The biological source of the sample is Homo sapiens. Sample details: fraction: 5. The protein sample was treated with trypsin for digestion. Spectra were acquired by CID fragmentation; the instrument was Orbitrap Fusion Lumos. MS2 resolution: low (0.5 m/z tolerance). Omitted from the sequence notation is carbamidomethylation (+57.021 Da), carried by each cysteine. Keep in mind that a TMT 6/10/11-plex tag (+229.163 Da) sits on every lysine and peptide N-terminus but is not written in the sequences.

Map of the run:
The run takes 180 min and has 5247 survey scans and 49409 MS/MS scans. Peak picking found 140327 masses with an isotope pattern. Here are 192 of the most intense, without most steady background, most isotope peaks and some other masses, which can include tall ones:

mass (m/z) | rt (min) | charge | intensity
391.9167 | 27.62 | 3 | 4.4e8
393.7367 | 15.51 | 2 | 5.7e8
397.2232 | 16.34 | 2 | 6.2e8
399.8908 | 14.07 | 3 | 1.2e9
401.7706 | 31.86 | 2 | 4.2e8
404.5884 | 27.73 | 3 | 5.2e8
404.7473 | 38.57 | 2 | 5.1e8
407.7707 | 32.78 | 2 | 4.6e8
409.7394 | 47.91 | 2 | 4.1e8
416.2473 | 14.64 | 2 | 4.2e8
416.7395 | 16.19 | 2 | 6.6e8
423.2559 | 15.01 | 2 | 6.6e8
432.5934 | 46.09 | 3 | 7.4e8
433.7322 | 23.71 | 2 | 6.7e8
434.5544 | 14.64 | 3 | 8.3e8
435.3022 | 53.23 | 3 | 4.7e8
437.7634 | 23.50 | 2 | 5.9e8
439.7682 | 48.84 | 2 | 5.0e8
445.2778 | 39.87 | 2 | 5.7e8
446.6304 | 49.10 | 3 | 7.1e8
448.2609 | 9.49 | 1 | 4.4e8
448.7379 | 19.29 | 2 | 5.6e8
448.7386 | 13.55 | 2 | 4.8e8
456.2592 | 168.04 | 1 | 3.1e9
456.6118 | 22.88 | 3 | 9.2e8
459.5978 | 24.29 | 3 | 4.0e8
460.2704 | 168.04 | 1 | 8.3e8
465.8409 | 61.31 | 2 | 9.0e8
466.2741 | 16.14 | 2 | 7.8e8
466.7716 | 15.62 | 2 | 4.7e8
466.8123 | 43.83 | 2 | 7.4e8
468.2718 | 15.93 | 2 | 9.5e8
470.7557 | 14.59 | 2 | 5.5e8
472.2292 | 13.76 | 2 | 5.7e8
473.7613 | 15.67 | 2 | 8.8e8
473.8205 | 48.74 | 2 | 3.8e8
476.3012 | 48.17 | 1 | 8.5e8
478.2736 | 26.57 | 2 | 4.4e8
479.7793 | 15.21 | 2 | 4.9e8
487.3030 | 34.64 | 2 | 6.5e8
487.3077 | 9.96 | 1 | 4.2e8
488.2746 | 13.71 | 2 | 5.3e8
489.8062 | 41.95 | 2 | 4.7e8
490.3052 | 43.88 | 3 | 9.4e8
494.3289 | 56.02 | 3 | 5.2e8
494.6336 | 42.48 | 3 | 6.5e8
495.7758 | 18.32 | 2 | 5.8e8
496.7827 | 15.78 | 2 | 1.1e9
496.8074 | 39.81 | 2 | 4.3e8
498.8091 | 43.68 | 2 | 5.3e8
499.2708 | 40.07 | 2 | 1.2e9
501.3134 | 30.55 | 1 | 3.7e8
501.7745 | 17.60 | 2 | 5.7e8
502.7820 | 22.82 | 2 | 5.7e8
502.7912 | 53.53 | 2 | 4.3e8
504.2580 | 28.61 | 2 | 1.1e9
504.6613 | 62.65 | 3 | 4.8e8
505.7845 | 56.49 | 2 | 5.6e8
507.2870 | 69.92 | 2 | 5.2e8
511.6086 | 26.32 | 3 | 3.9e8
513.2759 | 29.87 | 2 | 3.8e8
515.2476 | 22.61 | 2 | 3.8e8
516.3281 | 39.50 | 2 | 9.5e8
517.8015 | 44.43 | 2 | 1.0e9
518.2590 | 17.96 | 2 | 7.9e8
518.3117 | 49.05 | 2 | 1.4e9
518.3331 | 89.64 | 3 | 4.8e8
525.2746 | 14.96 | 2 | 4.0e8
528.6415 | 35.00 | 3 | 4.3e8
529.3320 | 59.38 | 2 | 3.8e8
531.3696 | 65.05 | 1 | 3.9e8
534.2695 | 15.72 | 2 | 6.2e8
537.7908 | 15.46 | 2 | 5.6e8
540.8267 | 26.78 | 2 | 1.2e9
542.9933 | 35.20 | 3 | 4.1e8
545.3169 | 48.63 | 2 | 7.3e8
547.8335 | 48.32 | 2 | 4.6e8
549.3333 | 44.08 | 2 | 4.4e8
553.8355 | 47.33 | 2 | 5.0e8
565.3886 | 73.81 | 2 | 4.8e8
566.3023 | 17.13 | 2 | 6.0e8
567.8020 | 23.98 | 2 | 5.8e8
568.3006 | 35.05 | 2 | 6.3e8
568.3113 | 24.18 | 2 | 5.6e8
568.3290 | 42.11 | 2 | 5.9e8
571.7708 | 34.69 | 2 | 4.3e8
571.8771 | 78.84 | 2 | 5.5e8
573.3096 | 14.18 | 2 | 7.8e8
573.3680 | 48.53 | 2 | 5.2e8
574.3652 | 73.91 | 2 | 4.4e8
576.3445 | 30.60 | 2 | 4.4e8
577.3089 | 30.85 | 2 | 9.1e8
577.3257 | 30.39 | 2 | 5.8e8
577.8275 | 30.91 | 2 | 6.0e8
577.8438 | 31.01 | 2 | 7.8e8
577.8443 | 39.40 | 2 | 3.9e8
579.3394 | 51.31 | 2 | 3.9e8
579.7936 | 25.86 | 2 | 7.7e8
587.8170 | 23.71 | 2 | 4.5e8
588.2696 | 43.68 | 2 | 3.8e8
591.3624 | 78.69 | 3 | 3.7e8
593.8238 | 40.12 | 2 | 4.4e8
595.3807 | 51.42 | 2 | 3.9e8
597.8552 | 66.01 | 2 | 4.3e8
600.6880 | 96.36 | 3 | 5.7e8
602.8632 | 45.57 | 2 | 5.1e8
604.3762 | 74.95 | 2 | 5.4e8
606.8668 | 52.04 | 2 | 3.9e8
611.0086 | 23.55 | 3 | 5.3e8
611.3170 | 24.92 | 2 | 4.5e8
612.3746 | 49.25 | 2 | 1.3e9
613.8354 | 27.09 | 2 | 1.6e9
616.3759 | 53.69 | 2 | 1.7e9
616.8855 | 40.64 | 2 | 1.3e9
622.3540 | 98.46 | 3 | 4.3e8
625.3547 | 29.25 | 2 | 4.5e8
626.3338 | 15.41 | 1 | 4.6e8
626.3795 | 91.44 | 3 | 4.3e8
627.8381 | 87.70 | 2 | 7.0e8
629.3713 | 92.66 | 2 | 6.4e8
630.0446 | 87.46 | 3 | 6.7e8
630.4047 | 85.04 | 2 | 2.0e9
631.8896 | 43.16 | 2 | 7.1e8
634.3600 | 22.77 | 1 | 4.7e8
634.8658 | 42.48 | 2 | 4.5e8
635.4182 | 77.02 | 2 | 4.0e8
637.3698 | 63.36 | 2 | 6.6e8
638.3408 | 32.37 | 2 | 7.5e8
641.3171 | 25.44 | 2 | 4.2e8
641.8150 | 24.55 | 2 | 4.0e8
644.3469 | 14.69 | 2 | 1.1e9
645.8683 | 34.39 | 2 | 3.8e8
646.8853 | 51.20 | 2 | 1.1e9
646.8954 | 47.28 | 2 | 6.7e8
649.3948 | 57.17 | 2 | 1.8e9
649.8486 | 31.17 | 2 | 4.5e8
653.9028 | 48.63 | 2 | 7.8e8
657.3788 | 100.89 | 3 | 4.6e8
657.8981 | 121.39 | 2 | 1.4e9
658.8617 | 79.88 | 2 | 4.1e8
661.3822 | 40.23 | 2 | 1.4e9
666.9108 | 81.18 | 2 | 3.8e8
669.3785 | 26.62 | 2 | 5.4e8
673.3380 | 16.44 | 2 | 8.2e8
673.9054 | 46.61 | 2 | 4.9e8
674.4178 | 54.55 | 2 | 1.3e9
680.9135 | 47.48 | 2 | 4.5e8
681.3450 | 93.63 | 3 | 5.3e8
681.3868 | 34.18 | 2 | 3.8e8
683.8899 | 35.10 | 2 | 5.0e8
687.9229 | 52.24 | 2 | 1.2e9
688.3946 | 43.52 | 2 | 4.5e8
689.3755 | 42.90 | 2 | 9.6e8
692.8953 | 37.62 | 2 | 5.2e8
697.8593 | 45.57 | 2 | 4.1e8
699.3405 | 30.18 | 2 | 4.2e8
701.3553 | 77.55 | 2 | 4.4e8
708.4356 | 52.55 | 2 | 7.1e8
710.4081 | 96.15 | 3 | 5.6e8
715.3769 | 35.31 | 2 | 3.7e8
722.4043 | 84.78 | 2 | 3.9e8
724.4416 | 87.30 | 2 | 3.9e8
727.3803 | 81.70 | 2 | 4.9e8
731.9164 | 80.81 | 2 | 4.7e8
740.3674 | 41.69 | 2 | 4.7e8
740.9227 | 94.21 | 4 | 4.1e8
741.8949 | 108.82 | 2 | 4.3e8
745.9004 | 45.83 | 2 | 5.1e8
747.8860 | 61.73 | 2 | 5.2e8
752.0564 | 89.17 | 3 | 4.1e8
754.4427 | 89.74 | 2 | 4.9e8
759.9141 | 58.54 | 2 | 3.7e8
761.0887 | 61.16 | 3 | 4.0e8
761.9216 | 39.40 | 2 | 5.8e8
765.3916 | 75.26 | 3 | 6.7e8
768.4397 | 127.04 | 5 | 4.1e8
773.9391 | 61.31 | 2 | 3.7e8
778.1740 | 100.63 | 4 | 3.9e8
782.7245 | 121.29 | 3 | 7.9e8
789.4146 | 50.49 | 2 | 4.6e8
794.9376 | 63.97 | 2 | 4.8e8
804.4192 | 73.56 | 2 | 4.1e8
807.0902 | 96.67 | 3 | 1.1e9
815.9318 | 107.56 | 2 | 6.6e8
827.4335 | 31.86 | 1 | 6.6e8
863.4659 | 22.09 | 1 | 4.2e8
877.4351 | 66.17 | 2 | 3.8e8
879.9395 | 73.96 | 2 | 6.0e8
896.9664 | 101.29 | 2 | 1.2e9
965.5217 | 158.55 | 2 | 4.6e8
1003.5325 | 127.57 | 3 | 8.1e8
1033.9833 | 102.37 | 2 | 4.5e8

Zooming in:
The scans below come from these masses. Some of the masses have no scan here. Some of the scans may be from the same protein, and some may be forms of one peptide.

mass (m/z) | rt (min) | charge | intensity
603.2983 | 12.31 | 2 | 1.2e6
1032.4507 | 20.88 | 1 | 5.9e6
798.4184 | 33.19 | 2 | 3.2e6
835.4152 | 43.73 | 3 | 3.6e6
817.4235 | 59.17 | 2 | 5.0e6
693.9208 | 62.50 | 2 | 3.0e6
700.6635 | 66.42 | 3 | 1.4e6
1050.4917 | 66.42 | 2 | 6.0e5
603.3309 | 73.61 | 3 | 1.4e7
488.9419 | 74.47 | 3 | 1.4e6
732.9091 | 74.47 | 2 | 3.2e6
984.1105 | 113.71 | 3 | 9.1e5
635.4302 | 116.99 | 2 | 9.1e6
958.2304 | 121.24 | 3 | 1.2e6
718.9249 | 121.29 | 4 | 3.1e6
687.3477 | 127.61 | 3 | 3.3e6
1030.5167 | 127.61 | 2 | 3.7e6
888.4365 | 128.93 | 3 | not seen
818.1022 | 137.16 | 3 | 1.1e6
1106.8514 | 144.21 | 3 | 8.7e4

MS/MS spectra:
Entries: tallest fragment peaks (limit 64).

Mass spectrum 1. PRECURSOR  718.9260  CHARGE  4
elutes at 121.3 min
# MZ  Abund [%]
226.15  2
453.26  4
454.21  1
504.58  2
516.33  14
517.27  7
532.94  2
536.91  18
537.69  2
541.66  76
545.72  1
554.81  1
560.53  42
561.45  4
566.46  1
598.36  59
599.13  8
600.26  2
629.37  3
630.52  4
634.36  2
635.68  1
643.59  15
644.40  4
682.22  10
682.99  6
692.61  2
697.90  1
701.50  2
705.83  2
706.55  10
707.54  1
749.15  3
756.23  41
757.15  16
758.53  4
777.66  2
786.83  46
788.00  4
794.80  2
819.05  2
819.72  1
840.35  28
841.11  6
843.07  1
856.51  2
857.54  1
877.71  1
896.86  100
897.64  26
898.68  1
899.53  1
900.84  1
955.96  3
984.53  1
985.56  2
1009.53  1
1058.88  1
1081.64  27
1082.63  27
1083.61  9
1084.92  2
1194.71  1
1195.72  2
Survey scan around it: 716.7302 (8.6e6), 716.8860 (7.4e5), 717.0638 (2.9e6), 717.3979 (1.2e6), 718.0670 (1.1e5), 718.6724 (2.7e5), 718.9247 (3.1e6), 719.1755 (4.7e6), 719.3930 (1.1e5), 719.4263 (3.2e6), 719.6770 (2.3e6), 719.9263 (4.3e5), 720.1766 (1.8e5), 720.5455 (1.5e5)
Marked peaks: 516.33 (y4); 541.66 (y9^2+); 629.37 (y5); 630.52 (a2); 643.59 (b8^2+); 682.22 (y12^2+); 756.23 (b10^2+); 840.35 (b12^2+); 896.86 (b13^2+); 1081.64 (y9)
ID: KALLQDSAPQPALPQVQIPFPR
Estimated probability: 90%
Alternative assignments: none

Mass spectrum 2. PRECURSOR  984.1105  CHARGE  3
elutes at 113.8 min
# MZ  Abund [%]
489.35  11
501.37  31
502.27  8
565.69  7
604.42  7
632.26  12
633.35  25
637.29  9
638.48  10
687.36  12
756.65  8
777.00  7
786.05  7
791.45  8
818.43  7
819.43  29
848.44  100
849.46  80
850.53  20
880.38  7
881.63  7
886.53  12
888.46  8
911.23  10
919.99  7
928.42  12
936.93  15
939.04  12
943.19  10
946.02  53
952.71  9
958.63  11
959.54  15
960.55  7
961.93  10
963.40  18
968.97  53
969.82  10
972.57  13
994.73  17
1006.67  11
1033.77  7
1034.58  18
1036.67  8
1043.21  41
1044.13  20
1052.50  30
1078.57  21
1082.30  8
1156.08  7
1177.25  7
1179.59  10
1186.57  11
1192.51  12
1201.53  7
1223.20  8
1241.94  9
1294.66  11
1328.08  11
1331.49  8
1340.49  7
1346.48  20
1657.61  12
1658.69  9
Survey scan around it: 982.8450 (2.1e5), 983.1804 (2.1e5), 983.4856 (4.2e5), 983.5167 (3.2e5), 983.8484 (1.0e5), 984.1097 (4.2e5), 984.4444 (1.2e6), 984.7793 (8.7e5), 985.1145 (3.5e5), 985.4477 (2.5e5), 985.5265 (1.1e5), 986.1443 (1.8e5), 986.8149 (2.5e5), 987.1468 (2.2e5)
Marked peaks: 489.35 (y4 or y8^2+); 501.37 (b3); 502.27 (b3 iso1); 848.44 (y7); 880.38 (b14^2+); 886.53 (y15^2+); 936.93 (b15^2+); 943.19 (y16^2+); 959.54 (y8-H2O); 1043.21 (b17-H2O^2+); 1078.57 (y9); 1177.25 (y20^2+); 1179.59 (b9); 1192.51 (y10); 1294.66 (b10); 1657.61 (b13); 1658.69 (b13 iso1)
ID: TGIPS[+79.9663]GDELDSFETNTEPDFNISR
Estimated probability: 85%
Alternative assignments: something else (15%)

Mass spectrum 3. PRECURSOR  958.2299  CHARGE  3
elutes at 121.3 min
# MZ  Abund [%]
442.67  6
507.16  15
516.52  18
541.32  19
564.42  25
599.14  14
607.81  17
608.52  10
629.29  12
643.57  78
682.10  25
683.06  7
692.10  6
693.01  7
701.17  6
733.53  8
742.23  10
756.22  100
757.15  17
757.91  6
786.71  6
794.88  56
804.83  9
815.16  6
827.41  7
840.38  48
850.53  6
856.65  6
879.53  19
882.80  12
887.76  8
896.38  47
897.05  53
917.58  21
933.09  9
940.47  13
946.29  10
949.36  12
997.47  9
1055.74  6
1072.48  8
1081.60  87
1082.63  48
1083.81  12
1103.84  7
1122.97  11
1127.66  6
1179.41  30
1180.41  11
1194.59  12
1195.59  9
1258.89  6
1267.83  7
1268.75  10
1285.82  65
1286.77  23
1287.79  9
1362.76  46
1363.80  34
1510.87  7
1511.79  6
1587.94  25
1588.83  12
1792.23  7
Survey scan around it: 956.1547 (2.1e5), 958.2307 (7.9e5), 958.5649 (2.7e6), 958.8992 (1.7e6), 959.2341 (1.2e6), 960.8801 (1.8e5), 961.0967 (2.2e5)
The same neutral mass as scan 1, at another charge and at about the same time. Shared peaks include that scan's b8^2+, b10^2+, b12^2+, b13^2+, y5, y9, y9^2+ and y12^2+.
Marked peaks: 507.16 (b5^2+); 541.32 (y9^2+); 564.42 (b6^2+); 607.81 (b7^2+); 629.29 (y5); 643.57 (b8^2+); 682.10 (y12^2+); 692.10 (b9^2+); 756.22 (b10^2+); 794.88 (y14^2+); 804.83 (b11^2+); 840.38 (b12^2+); 887.76 (b13-H2O^2+); 896.38 (b13^2+); 1081.60 (y9); 1082.63 (y9 iso1); 1122.97 (b17^2+); 1127.66 (b6); 1179.41 (b18^2+); 1194.59 (y10); 1195.59 (y10 iso1); 1267.83 (b8-H2O); 1268.75 (b8-NH3); 1285.82 (b8); 1286.77 (b8 iso1); 1362.76 (y12); 1363.80 (y12 iso1); 1510.87 (b10); 1511.79 (b10 iso1); 1587.94 (y14); 1588.83 (y14 iso1); 1792.23 (b13)
ID: KALLQDSAPQPALPQVQIPFPR
Estimated probability: 99%
Alternative assignments: none

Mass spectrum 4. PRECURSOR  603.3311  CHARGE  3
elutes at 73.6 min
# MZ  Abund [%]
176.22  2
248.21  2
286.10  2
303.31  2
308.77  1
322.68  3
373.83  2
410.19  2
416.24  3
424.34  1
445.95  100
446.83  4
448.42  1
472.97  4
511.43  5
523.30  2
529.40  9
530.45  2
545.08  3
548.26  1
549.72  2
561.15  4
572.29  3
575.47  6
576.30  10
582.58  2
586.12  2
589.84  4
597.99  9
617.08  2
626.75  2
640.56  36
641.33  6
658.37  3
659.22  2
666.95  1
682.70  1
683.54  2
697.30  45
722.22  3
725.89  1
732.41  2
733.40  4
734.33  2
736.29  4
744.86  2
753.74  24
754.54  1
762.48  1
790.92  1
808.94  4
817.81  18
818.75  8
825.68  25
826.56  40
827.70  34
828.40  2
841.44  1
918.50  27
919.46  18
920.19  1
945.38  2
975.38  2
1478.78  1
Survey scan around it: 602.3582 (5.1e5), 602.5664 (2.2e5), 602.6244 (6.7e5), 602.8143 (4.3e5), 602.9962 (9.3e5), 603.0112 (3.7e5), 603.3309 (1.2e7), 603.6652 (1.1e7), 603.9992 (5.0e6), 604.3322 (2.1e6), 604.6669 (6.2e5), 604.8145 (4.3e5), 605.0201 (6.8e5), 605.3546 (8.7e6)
Marked peaks: 322.68 (b2^2+); 416.24 (y3); 445.95 (b4^2+); 529.40 (y4); 530.45 (y4 iso1); 576.30 (b6^2+); 640.56 (b7^2+); 658.37 (y5); 659.22 (y5 iso1); 697.30 (b8^2+); 753.74 (b9^2+); 817.81 (b10^2+); 918.50 (y7); 919.46 (y7 iso1)
ID: GKMDMEEIIQR
Estimated probability: 99%
Alternative assignments: none

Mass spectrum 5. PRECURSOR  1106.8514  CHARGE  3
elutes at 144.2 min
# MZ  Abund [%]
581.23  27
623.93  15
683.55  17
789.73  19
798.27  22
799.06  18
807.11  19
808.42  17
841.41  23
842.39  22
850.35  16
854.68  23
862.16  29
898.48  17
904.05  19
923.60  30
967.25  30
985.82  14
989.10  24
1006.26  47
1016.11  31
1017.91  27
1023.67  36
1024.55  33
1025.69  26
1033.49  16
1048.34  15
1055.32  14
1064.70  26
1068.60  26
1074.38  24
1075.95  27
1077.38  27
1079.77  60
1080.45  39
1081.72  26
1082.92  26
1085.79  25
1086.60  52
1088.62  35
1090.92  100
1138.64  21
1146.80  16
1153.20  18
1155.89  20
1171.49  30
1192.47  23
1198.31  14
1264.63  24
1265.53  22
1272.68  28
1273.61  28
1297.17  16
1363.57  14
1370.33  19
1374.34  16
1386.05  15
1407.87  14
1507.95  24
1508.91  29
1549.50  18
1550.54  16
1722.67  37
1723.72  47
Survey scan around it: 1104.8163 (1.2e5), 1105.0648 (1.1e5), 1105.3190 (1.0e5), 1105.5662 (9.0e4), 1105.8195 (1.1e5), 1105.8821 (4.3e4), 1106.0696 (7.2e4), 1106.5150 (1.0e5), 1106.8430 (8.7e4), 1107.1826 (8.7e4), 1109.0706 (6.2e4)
Marked peaks: 808.42 (y5); 862.16 (b12^2+); 923.60 (y6); 967.25 (b14^2+); 1023.67 (b15^2+); 1074.38 (b16^2+); 1138.64 (b17-H2O^2+); 1171.49 (y8); 1198.31 (b18^2+); 1272.68 (y9); 1273.61 (y9 iso1); 1722.67 (b12); 1723.72 (b12 iso1)
ID: EDEENQEDFDELPLLTFTDGEDMK with an M+1 precursor
Estimated probability: 85%
Alternative assignments: something else (15%)

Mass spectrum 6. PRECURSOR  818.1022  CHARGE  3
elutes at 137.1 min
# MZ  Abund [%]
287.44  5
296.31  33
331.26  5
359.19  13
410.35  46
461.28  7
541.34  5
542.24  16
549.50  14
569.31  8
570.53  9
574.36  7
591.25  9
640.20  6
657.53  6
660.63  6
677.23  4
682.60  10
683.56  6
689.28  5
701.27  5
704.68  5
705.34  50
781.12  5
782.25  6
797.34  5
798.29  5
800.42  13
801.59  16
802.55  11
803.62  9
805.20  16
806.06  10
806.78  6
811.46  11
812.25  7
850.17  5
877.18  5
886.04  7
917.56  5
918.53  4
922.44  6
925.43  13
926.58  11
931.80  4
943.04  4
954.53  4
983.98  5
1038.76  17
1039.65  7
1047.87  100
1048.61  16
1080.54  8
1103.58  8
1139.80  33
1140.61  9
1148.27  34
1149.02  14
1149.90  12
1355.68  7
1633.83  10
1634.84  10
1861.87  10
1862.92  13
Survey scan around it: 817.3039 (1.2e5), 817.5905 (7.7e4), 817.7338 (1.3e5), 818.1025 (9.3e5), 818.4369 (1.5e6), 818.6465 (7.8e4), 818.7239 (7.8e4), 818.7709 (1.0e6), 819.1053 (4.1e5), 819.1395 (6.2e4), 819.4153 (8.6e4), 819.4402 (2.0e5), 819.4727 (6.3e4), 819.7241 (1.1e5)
Marked peaks: 296.31 (y4^2+); 359.19 (b1); 410.35 (y6^2+); 461.28 (y3-NH3); 541.34 (a3); 542.24 (y13-H2O^3+ or y13-NH3^3+); 549.50 (y8^2+); 569.31 (b3); 570.53 (b8^2+); 574.36 (y4-NH3); 591.25 (y4 or y14^3+); 657.53 (y10^2+); 682.60 (b4); 689.28 (y5-NH3); 811.46 (b5); 886.04 (y14^2+); 917.56 (y7-NH3); 922.44 (b14-H2O^2+); 925.43 (b6); 1038.76 (y17-H2O^2+ or b7); 1047.87 (y17^2+); 1080.54 (y8-NH3); 1139.80 (b17^2+); 1355.68 (b10); 1633.83 (b12); 1634.84 (b12 iso1); 1861.87 (b14); 1862.92 (b14 iso1)
ID: EPLLENLTSEYDLDLFRR
Estimated probability: 99%
Alternative assignments: none

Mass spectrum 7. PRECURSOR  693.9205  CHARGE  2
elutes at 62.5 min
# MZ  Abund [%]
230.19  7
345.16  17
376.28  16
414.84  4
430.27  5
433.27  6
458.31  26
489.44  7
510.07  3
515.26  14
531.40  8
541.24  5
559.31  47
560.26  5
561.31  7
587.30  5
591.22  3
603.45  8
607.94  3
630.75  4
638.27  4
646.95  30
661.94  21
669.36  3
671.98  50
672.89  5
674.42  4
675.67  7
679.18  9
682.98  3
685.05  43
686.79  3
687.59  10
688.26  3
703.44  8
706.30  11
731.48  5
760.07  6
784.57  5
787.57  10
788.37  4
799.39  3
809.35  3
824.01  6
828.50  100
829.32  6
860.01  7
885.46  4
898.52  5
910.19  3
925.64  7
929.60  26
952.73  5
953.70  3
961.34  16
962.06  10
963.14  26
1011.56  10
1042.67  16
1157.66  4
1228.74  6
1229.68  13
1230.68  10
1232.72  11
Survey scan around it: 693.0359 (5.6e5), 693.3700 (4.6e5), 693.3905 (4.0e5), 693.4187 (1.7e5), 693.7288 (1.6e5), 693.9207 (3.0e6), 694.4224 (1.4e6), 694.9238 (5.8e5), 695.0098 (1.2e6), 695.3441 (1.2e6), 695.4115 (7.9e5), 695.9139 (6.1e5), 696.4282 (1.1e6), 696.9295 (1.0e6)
Marked peaks: 345.16 (b1); 376.28 (y1); 414.84 (y5^2+); 430.27 (a2); 458.31 (b2); 489.44 (y2); 531.40 (a3); 541.24 (b3-H2O); 559.31 (b3); 560.26 (b3 iso1); 603.45 (y3); 638.27 (b4-H2O); 685.05 (precursor-H2O^2+); 731.48 (y4); 784.57 (b5); 828.50 (y5); 829.32 (y5 iso1); 898.52 (b6); 929.60 (y6); 1011.56 (b7); 1042.67 (y7)
ID: DLTPQNLK
Estimated probability: 99%
Alternative assignments: none

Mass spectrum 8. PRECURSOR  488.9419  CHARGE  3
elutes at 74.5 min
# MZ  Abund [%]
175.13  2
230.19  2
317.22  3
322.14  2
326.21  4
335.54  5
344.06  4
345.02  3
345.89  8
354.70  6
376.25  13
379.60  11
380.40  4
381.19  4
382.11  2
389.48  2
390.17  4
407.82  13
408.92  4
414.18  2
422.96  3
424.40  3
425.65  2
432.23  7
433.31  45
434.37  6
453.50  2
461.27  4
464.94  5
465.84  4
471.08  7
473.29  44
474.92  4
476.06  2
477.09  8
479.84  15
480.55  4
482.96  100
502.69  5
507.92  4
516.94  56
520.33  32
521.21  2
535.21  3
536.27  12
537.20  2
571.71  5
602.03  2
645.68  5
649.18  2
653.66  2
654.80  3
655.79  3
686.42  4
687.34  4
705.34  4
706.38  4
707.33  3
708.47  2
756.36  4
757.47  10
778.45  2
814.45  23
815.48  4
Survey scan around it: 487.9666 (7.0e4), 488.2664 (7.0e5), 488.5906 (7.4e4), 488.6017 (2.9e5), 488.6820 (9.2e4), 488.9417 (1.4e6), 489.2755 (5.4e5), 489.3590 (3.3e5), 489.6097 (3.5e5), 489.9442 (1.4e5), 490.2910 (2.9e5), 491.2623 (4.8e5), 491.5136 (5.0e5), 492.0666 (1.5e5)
Marked peaks: 345.89 (y5-H2O^2+); 354.70 (y5^2+); 376.25 (y1); 379.60 (b5^2+); 390.17 (y6^2+); 407.82 (b6^2+); 433.31 (y2); 434.37 (y2 iso1); 473.29 (b7^2+); 482.96 (precursor-H2O^3+); 516.94 (b8^2+); 520.33 (y3); 521.21 (y3 iso1); 536.27 (b9-H2O^2+); 686.42 (b4); 757.47 (b5); 814.45 (b6); 815.48 (b6 iso1)
ID: EDVLAGMSGK
Estimated probability: 99%
Alternative assignments: none

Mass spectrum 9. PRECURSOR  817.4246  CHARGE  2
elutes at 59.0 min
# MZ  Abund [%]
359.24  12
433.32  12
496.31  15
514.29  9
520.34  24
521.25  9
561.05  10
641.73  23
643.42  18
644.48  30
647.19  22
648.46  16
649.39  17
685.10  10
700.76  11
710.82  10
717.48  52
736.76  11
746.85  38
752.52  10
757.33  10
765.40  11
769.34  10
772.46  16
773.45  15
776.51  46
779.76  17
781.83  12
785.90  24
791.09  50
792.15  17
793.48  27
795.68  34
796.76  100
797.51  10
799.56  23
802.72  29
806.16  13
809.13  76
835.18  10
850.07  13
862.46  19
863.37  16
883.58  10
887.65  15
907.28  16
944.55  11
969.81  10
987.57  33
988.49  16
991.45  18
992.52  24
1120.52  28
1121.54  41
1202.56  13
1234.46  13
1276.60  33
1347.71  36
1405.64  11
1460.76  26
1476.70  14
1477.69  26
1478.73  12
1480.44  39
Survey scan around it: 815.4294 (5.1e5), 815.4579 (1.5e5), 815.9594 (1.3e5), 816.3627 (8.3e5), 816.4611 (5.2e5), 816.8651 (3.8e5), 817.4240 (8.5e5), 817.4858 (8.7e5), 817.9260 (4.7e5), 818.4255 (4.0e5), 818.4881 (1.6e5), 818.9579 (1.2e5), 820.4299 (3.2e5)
Marked peaks: 359.24 (b1); 496.31 (y4-H2O); 514.29 (y4); 643.42 (y5); 647.19 (b3); 717.48 (b4-NH3); 772.46 (y6); 862.46 (b5); 883.58 (y7-NH3); 987.57 (y8); 988.49 (y8 iso1); 991.45 (b6); 1120.52 (b7)
ID: ECQSQEELLLR
Estimated probability: 99%
Alternative assignments: none

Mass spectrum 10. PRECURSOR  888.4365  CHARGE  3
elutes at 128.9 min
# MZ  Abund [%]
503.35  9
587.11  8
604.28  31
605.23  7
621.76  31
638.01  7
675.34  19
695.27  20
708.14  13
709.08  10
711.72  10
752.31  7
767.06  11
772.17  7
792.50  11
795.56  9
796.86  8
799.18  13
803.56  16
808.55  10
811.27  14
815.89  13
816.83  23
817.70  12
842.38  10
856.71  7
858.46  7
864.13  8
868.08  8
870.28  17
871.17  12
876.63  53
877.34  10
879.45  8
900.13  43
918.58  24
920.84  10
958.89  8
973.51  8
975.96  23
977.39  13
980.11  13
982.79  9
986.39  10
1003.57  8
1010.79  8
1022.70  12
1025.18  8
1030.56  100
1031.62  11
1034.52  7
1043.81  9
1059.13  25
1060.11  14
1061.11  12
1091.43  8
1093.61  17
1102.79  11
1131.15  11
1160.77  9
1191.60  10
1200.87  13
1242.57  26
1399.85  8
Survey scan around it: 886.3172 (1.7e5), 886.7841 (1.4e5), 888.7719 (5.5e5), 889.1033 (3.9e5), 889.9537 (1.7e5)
Marked peaks: 604.28 (y6); 605.23 (y6 iso1); 621.76 (b8^2+); 638.01 (y12^2+); 675.34 (y7); 752.31 (b10^2+); 816.83 (b11^2+); 918.58 (y9); 973.51 (a6); 1030.56 (b15^2+); 1059.13 (b16^2+); 1093.61 (b17-H2O^2+); 1102.79 (b17^2+); 1242.57 (b8)
ID: AFEYNM[+15.9949]QIFNELDQAGSTLAR
Estimated probability: 90%
Alternative assignments: none

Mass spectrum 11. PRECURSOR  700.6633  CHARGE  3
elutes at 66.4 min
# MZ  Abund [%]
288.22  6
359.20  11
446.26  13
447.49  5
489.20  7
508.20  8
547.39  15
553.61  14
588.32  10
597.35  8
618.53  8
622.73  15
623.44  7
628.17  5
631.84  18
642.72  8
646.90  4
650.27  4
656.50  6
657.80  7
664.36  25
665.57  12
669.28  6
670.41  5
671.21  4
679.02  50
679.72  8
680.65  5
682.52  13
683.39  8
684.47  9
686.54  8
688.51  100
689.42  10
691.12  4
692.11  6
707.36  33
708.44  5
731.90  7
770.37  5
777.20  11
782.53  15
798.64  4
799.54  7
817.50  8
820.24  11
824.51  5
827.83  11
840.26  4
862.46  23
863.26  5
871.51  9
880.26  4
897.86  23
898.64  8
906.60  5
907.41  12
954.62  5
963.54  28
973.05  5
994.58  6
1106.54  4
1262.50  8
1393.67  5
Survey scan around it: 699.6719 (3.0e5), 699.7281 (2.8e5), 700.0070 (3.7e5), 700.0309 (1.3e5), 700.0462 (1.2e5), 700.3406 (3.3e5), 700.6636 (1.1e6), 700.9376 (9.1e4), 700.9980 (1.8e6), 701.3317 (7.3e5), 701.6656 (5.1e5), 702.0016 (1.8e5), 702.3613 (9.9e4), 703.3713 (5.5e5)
Marked peaks: 288.22 (y2); 359.20 (y3); 446.26 (y4); 547.39 (y5); 588.32 (b8-H2O^2+); 597.35 (b8^2+); 631.84 (b9-H2O^2+); 688.51 (b4 or b10-H2O^2+); 707.36 (y6); 708.44 (y6 iso1); 777.20 (b11^2+); 799.54 (b5-H2O); 817.50 (b5); 820.24 (y7); 827.83 (b12^2+); 862.46 (b13-H2O^2+); 871.51 (b13^2+); 897.86 (b14-H2O^2+); 907.41 (y8); 954.62 (b15-H2O^2+); 963.54 (b15^2+); 994.58 (y9); 1262.50 (b9-H2O); 1393.67 (b10)
ID: SLEEECESSLCTSALR
Estimated probability: 99%
Alternative assignments: none

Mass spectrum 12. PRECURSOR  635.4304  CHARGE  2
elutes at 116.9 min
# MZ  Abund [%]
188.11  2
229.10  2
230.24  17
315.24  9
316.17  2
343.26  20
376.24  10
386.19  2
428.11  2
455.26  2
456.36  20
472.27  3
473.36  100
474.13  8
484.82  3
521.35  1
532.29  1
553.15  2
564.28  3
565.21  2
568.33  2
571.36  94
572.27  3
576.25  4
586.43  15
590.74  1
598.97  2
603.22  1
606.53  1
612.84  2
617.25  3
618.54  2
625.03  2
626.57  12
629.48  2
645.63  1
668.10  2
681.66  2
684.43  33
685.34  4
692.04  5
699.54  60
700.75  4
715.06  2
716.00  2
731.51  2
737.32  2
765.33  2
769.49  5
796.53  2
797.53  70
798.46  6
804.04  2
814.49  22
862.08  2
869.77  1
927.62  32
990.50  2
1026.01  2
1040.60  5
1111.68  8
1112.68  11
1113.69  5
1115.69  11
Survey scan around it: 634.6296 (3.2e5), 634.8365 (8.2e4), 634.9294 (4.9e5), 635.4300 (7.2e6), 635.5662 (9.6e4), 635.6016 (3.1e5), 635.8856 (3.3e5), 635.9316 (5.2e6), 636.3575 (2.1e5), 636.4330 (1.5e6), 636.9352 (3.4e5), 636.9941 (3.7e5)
Marked peaks: 315.24 (a1); 343.26 (b1); 376.24 (y1); 456.36 (b2); 473.36 (y2); 571.36 (b3); 572.27 (b3 iso1); 586.43 (y3); 626.57 (precursor-H2O^2+); 684.43 (b4); 685.34 (b4 iso1); 699.54 (y4); 769.49 (a5); 796.53 (y5-H2O); 797.53 (b5); 798.46 (b5 iso1); 814.49 (y5); 927.62 (y6)
ID: IIDLLPK
Estimated probability: 80%
Alternative assignments: LLDLLPK (20%)

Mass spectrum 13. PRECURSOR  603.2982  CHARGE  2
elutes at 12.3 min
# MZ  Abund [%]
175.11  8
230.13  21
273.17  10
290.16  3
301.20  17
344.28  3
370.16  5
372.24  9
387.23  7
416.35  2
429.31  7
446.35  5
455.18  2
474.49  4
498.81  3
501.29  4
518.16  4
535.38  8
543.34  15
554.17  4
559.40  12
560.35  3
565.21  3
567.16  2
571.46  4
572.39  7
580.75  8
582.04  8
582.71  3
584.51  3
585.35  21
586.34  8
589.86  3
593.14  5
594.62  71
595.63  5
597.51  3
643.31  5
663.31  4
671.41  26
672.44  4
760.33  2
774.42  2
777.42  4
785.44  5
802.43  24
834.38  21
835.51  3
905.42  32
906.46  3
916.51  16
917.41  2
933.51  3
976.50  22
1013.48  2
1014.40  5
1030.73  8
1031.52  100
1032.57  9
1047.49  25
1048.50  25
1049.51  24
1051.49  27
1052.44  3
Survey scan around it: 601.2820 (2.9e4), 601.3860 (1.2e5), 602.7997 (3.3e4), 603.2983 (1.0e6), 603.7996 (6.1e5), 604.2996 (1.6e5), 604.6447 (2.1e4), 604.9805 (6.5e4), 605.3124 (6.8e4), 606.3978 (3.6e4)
Marked peaks: 175.11 (y1); 273.17 (y2-NH3 or a1); 290.16 (y2); 301.20 (b1); 344.28 (a2); 372.24 (b2); 387.23 (y3-NH3); 429.31 (b3); 518.16 (y4-NH3); 535.38 (y4); 543.34 (b4); 594.62 (precursor-H2O^2+); 663.31 (y5); 671.41 (b5); 672.44 (b5 iso1); 760.33 (y6-NH3); 774.42 (a6); 777.42 (y6); 785.44 (b6-NH3); 802.43 (b6); 834.38 (y7); 835.51 (y7 iso1); 905.42 (y8); 906.46 (y8 iso1); 916.51 (b7); 917.41 (b7 iso1); 1013.48 (b8-H2O); 1014.40 (b8-NH3); 1031.52 (b8); 1032.57 (b8 iso1)
ID: AAGNQMNDR
Estimated probability: 99%
Alternative assignments: none

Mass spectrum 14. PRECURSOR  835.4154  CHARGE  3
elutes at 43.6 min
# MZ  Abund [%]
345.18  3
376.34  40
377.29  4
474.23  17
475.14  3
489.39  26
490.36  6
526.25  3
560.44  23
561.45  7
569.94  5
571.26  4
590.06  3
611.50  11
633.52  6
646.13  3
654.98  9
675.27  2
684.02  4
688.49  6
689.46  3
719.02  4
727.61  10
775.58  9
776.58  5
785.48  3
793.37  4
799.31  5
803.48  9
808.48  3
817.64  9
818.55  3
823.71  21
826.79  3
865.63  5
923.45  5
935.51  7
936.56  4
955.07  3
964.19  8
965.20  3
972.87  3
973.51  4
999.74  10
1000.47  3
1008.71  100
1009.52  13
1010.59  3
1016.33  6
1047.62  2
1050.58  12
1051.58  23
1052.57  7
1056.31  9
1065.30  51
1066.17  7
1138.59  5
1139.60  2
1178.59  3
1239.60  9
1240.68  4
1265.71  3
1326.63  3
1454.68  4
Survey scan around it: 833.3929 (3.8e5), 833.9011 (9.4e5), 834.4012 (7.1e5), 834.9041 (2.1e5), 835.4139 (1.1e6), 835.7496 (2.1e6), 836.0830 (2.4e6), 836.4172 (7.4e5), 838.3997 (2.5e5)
Marked peaks: 345.18 (b1); 376.34 (y1); 377.29 (y1 iso1); 474.23 (b2); 475.14 (b2 iso1); 489.39 (y2); 490.36 (y2 iso1); 560.44 (y3); 561.45 (y3 iso1); 569.94 (b9^2+); 571.26 (b3); 611.50 (b10-H2O^2+); 633.52 (y9^2+); 654.98 (b11-H2O^2+); 684.02 (y10^2+); 688.49 (y4); 689.46 (y4 iso1); 727.61 (y11^2+); 775.58 (y5); 776.58 (y5 iso1); 785.48 (b13^2+); 808.48 (a6); 923.45 (b7); 935.51 (y6); 936.56 (y6 iso1); 999.74 (b17-H2O^2+); 1008.71 (b17^2+); 1050.58 (y7); 1051.58 (b8); 1052.57 (b8 iso1); 1056.31 (b18-H2O^2+); 1065.30 (b18^2+); 1138.59 (b9); 1139.60 (b9 iso1); 1178.59 (y8); 1239.60 (b10); 1240.68 (b10 iso1); 1265.71 (y9); 1326.63 (b11); 1454.68 (b12)
ID: DEPPPASQSTSQDCSQALK
Estimated probability: 99%
Alternative assignments: none

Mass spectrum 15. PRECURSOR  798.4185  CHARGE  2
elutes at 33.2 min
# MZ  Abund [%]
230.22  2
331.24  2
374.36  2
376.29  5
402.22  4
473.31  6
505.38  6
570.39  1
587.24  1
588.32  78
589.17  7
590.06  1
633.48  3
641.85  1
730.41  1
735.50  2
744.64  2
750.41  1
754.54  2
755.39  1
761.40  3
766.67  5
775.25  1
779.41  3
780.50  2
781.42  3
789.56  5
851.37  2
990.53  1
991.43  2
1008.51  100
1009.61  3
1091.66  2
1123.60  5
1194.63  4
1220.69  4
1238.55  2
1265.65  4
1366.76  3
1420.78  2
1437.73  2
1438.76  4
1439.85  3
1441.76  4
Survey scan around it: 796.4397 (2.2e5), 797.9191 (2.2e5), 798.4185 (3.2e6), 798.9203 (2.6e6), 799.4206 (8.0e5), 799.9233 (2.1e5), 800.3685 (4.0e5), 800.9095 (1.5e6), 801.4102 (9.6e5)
Marked peaks: 331.24 (b1); 376.29 (y1); 402.22 (b2); 473.31 (b3); 505.38 (y2); 588.32 (b4); 589.17 (b4 iso1); 779.41 (y4-NH3); 780.50 (y4-NH3 iso1); 789.56 (precursor-H2O^2+); 990.53 (y6-H2O); 1008.51 (y6); 1009.61 (y6 iso1); 1123.60 (y7); 1194.63 (y8); 1220.69 (b9); 1265.65 (y9)
ID: TAADPDYQEK
Estimated probability: 99%
Alternative assignments: none

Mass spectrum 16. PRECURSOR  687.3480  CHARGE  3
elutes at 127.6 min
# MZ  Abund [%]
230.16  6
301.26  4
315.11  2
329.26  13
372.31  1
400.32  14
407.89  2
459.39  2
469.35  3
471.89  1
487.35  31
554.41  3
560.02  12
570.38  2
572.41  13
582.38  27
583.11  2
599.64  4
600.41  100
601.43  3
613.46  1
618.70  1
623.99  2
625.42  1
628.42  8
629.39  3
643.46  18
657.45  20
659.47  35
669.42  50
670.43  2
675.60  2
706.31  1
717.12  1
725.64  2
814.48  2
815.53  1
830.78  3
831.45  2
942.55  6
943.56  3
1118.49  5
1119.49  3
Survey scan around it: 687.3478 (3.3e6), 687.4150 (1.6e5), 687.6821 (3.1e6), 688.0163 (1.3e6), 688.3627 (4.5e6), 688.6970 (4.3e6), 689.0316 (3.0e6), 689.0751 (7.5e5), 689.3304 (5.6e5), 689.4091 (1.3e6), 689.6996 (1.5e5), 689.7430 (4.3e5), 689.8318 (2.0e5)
Marked peaks: 301.26 (b1); 407.89 (b5^2+); 560.02 (y9^2+); 628.42 (b4); 629.39 (b4 iso1); 942.55 (b6); 1118.49 (y9); 1119.49 (y9 iso1)
ID: ADLVWQPWEDLESSR
Estimated probability: 90%
Alternative assignments: none

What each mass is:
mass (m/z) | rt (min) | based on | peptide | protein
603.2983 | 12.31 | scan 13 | AAGNQMNDR | MIA3
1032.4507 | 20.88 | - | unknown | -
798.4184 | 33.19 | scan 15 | TAADPDYQEK | PAIP1
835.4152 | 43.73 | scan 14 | DEPPPASQSTSQDCSQALK | MIA3
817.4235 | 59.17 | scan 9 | ECQSQEELLLR | ARHGEF28
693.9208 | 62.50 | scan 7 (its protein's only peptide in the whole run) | DLTPQNLK | KCNJ15 (rests on one peptide)
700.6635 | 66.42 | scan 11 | SLEEECESSLCTSALR | PPP1R21
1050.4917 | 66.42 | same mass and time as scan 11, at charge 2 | SLEEECESSLCTSALR | PPP1R21
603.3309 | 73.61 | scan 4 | GKMDMEEIIQR | PAIP1
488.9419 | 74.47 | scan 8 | EDVLAGMSGK | TOP2B
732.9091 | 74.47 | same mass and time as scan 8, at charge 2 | EDVLAGMSGK | TOP2B
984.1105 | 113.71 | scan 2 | TGIPS[+79.9663]GDELDSFETNTEPDFNISR | ARHGEF28
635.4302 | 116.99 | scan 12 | IIDLLPK (I or L uncertain) | CHUK (or a close relative)
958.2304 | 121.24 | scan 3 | KALLQDSAPQPALPQVQIPFPR | MIDEAS
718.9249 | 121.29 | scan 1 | KALLQDSAPQPALPQVQIPFPR | MIDEAS
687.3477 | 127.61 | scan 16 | ADLVWQPWEDLESSR | MIDEAS
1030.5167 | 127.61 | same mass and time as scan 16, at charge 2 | ADLVWQPWEDLESSR | MIDEAS
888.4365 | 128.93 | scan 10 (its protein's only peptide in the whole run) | AFEYNM[+15.9949]QIFNELDQAGSTLAR | HMOX2 (rests on one peptide)
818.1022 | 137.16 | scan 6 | EPLLENLTSEYDLDLFRR | KAT7
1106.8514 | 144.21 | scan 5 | EDEENQEDFDELPLLTFTDGEDMK with an M+1 precursor | MIA3

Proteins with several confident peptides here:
- Scans 1, 3 and 16: 2 peptides of Mitotic deacetylase-associated SANT domain protein (MIDEAS, Q6PJG2). These scans cover residues 323-344 and 749-763 of its 1045 residues.
- Scans 2 and 9: 2 peptides of Rho guanine nucleotide exchange factor 28 (ARHGEF28, Q8N1W1). These scans cover residues 509-532 and 1478-1488 of its 1705 residues.
- Scans 4 and 15: 2 peptides of Polyadenylate-binding protein-interacting protein 1 (PAIP1, Q9H074). These scans cover residues 338-348 and 413-422 of its 479 residues.
- Scans 5, 13 and 14: 3 peptides of Transport and Golgi organization protein 1 homolog (MIA3, Q5JRA6). These scans cover residues 317-340, 562-570 and 1886-1904 of its 1907 residues.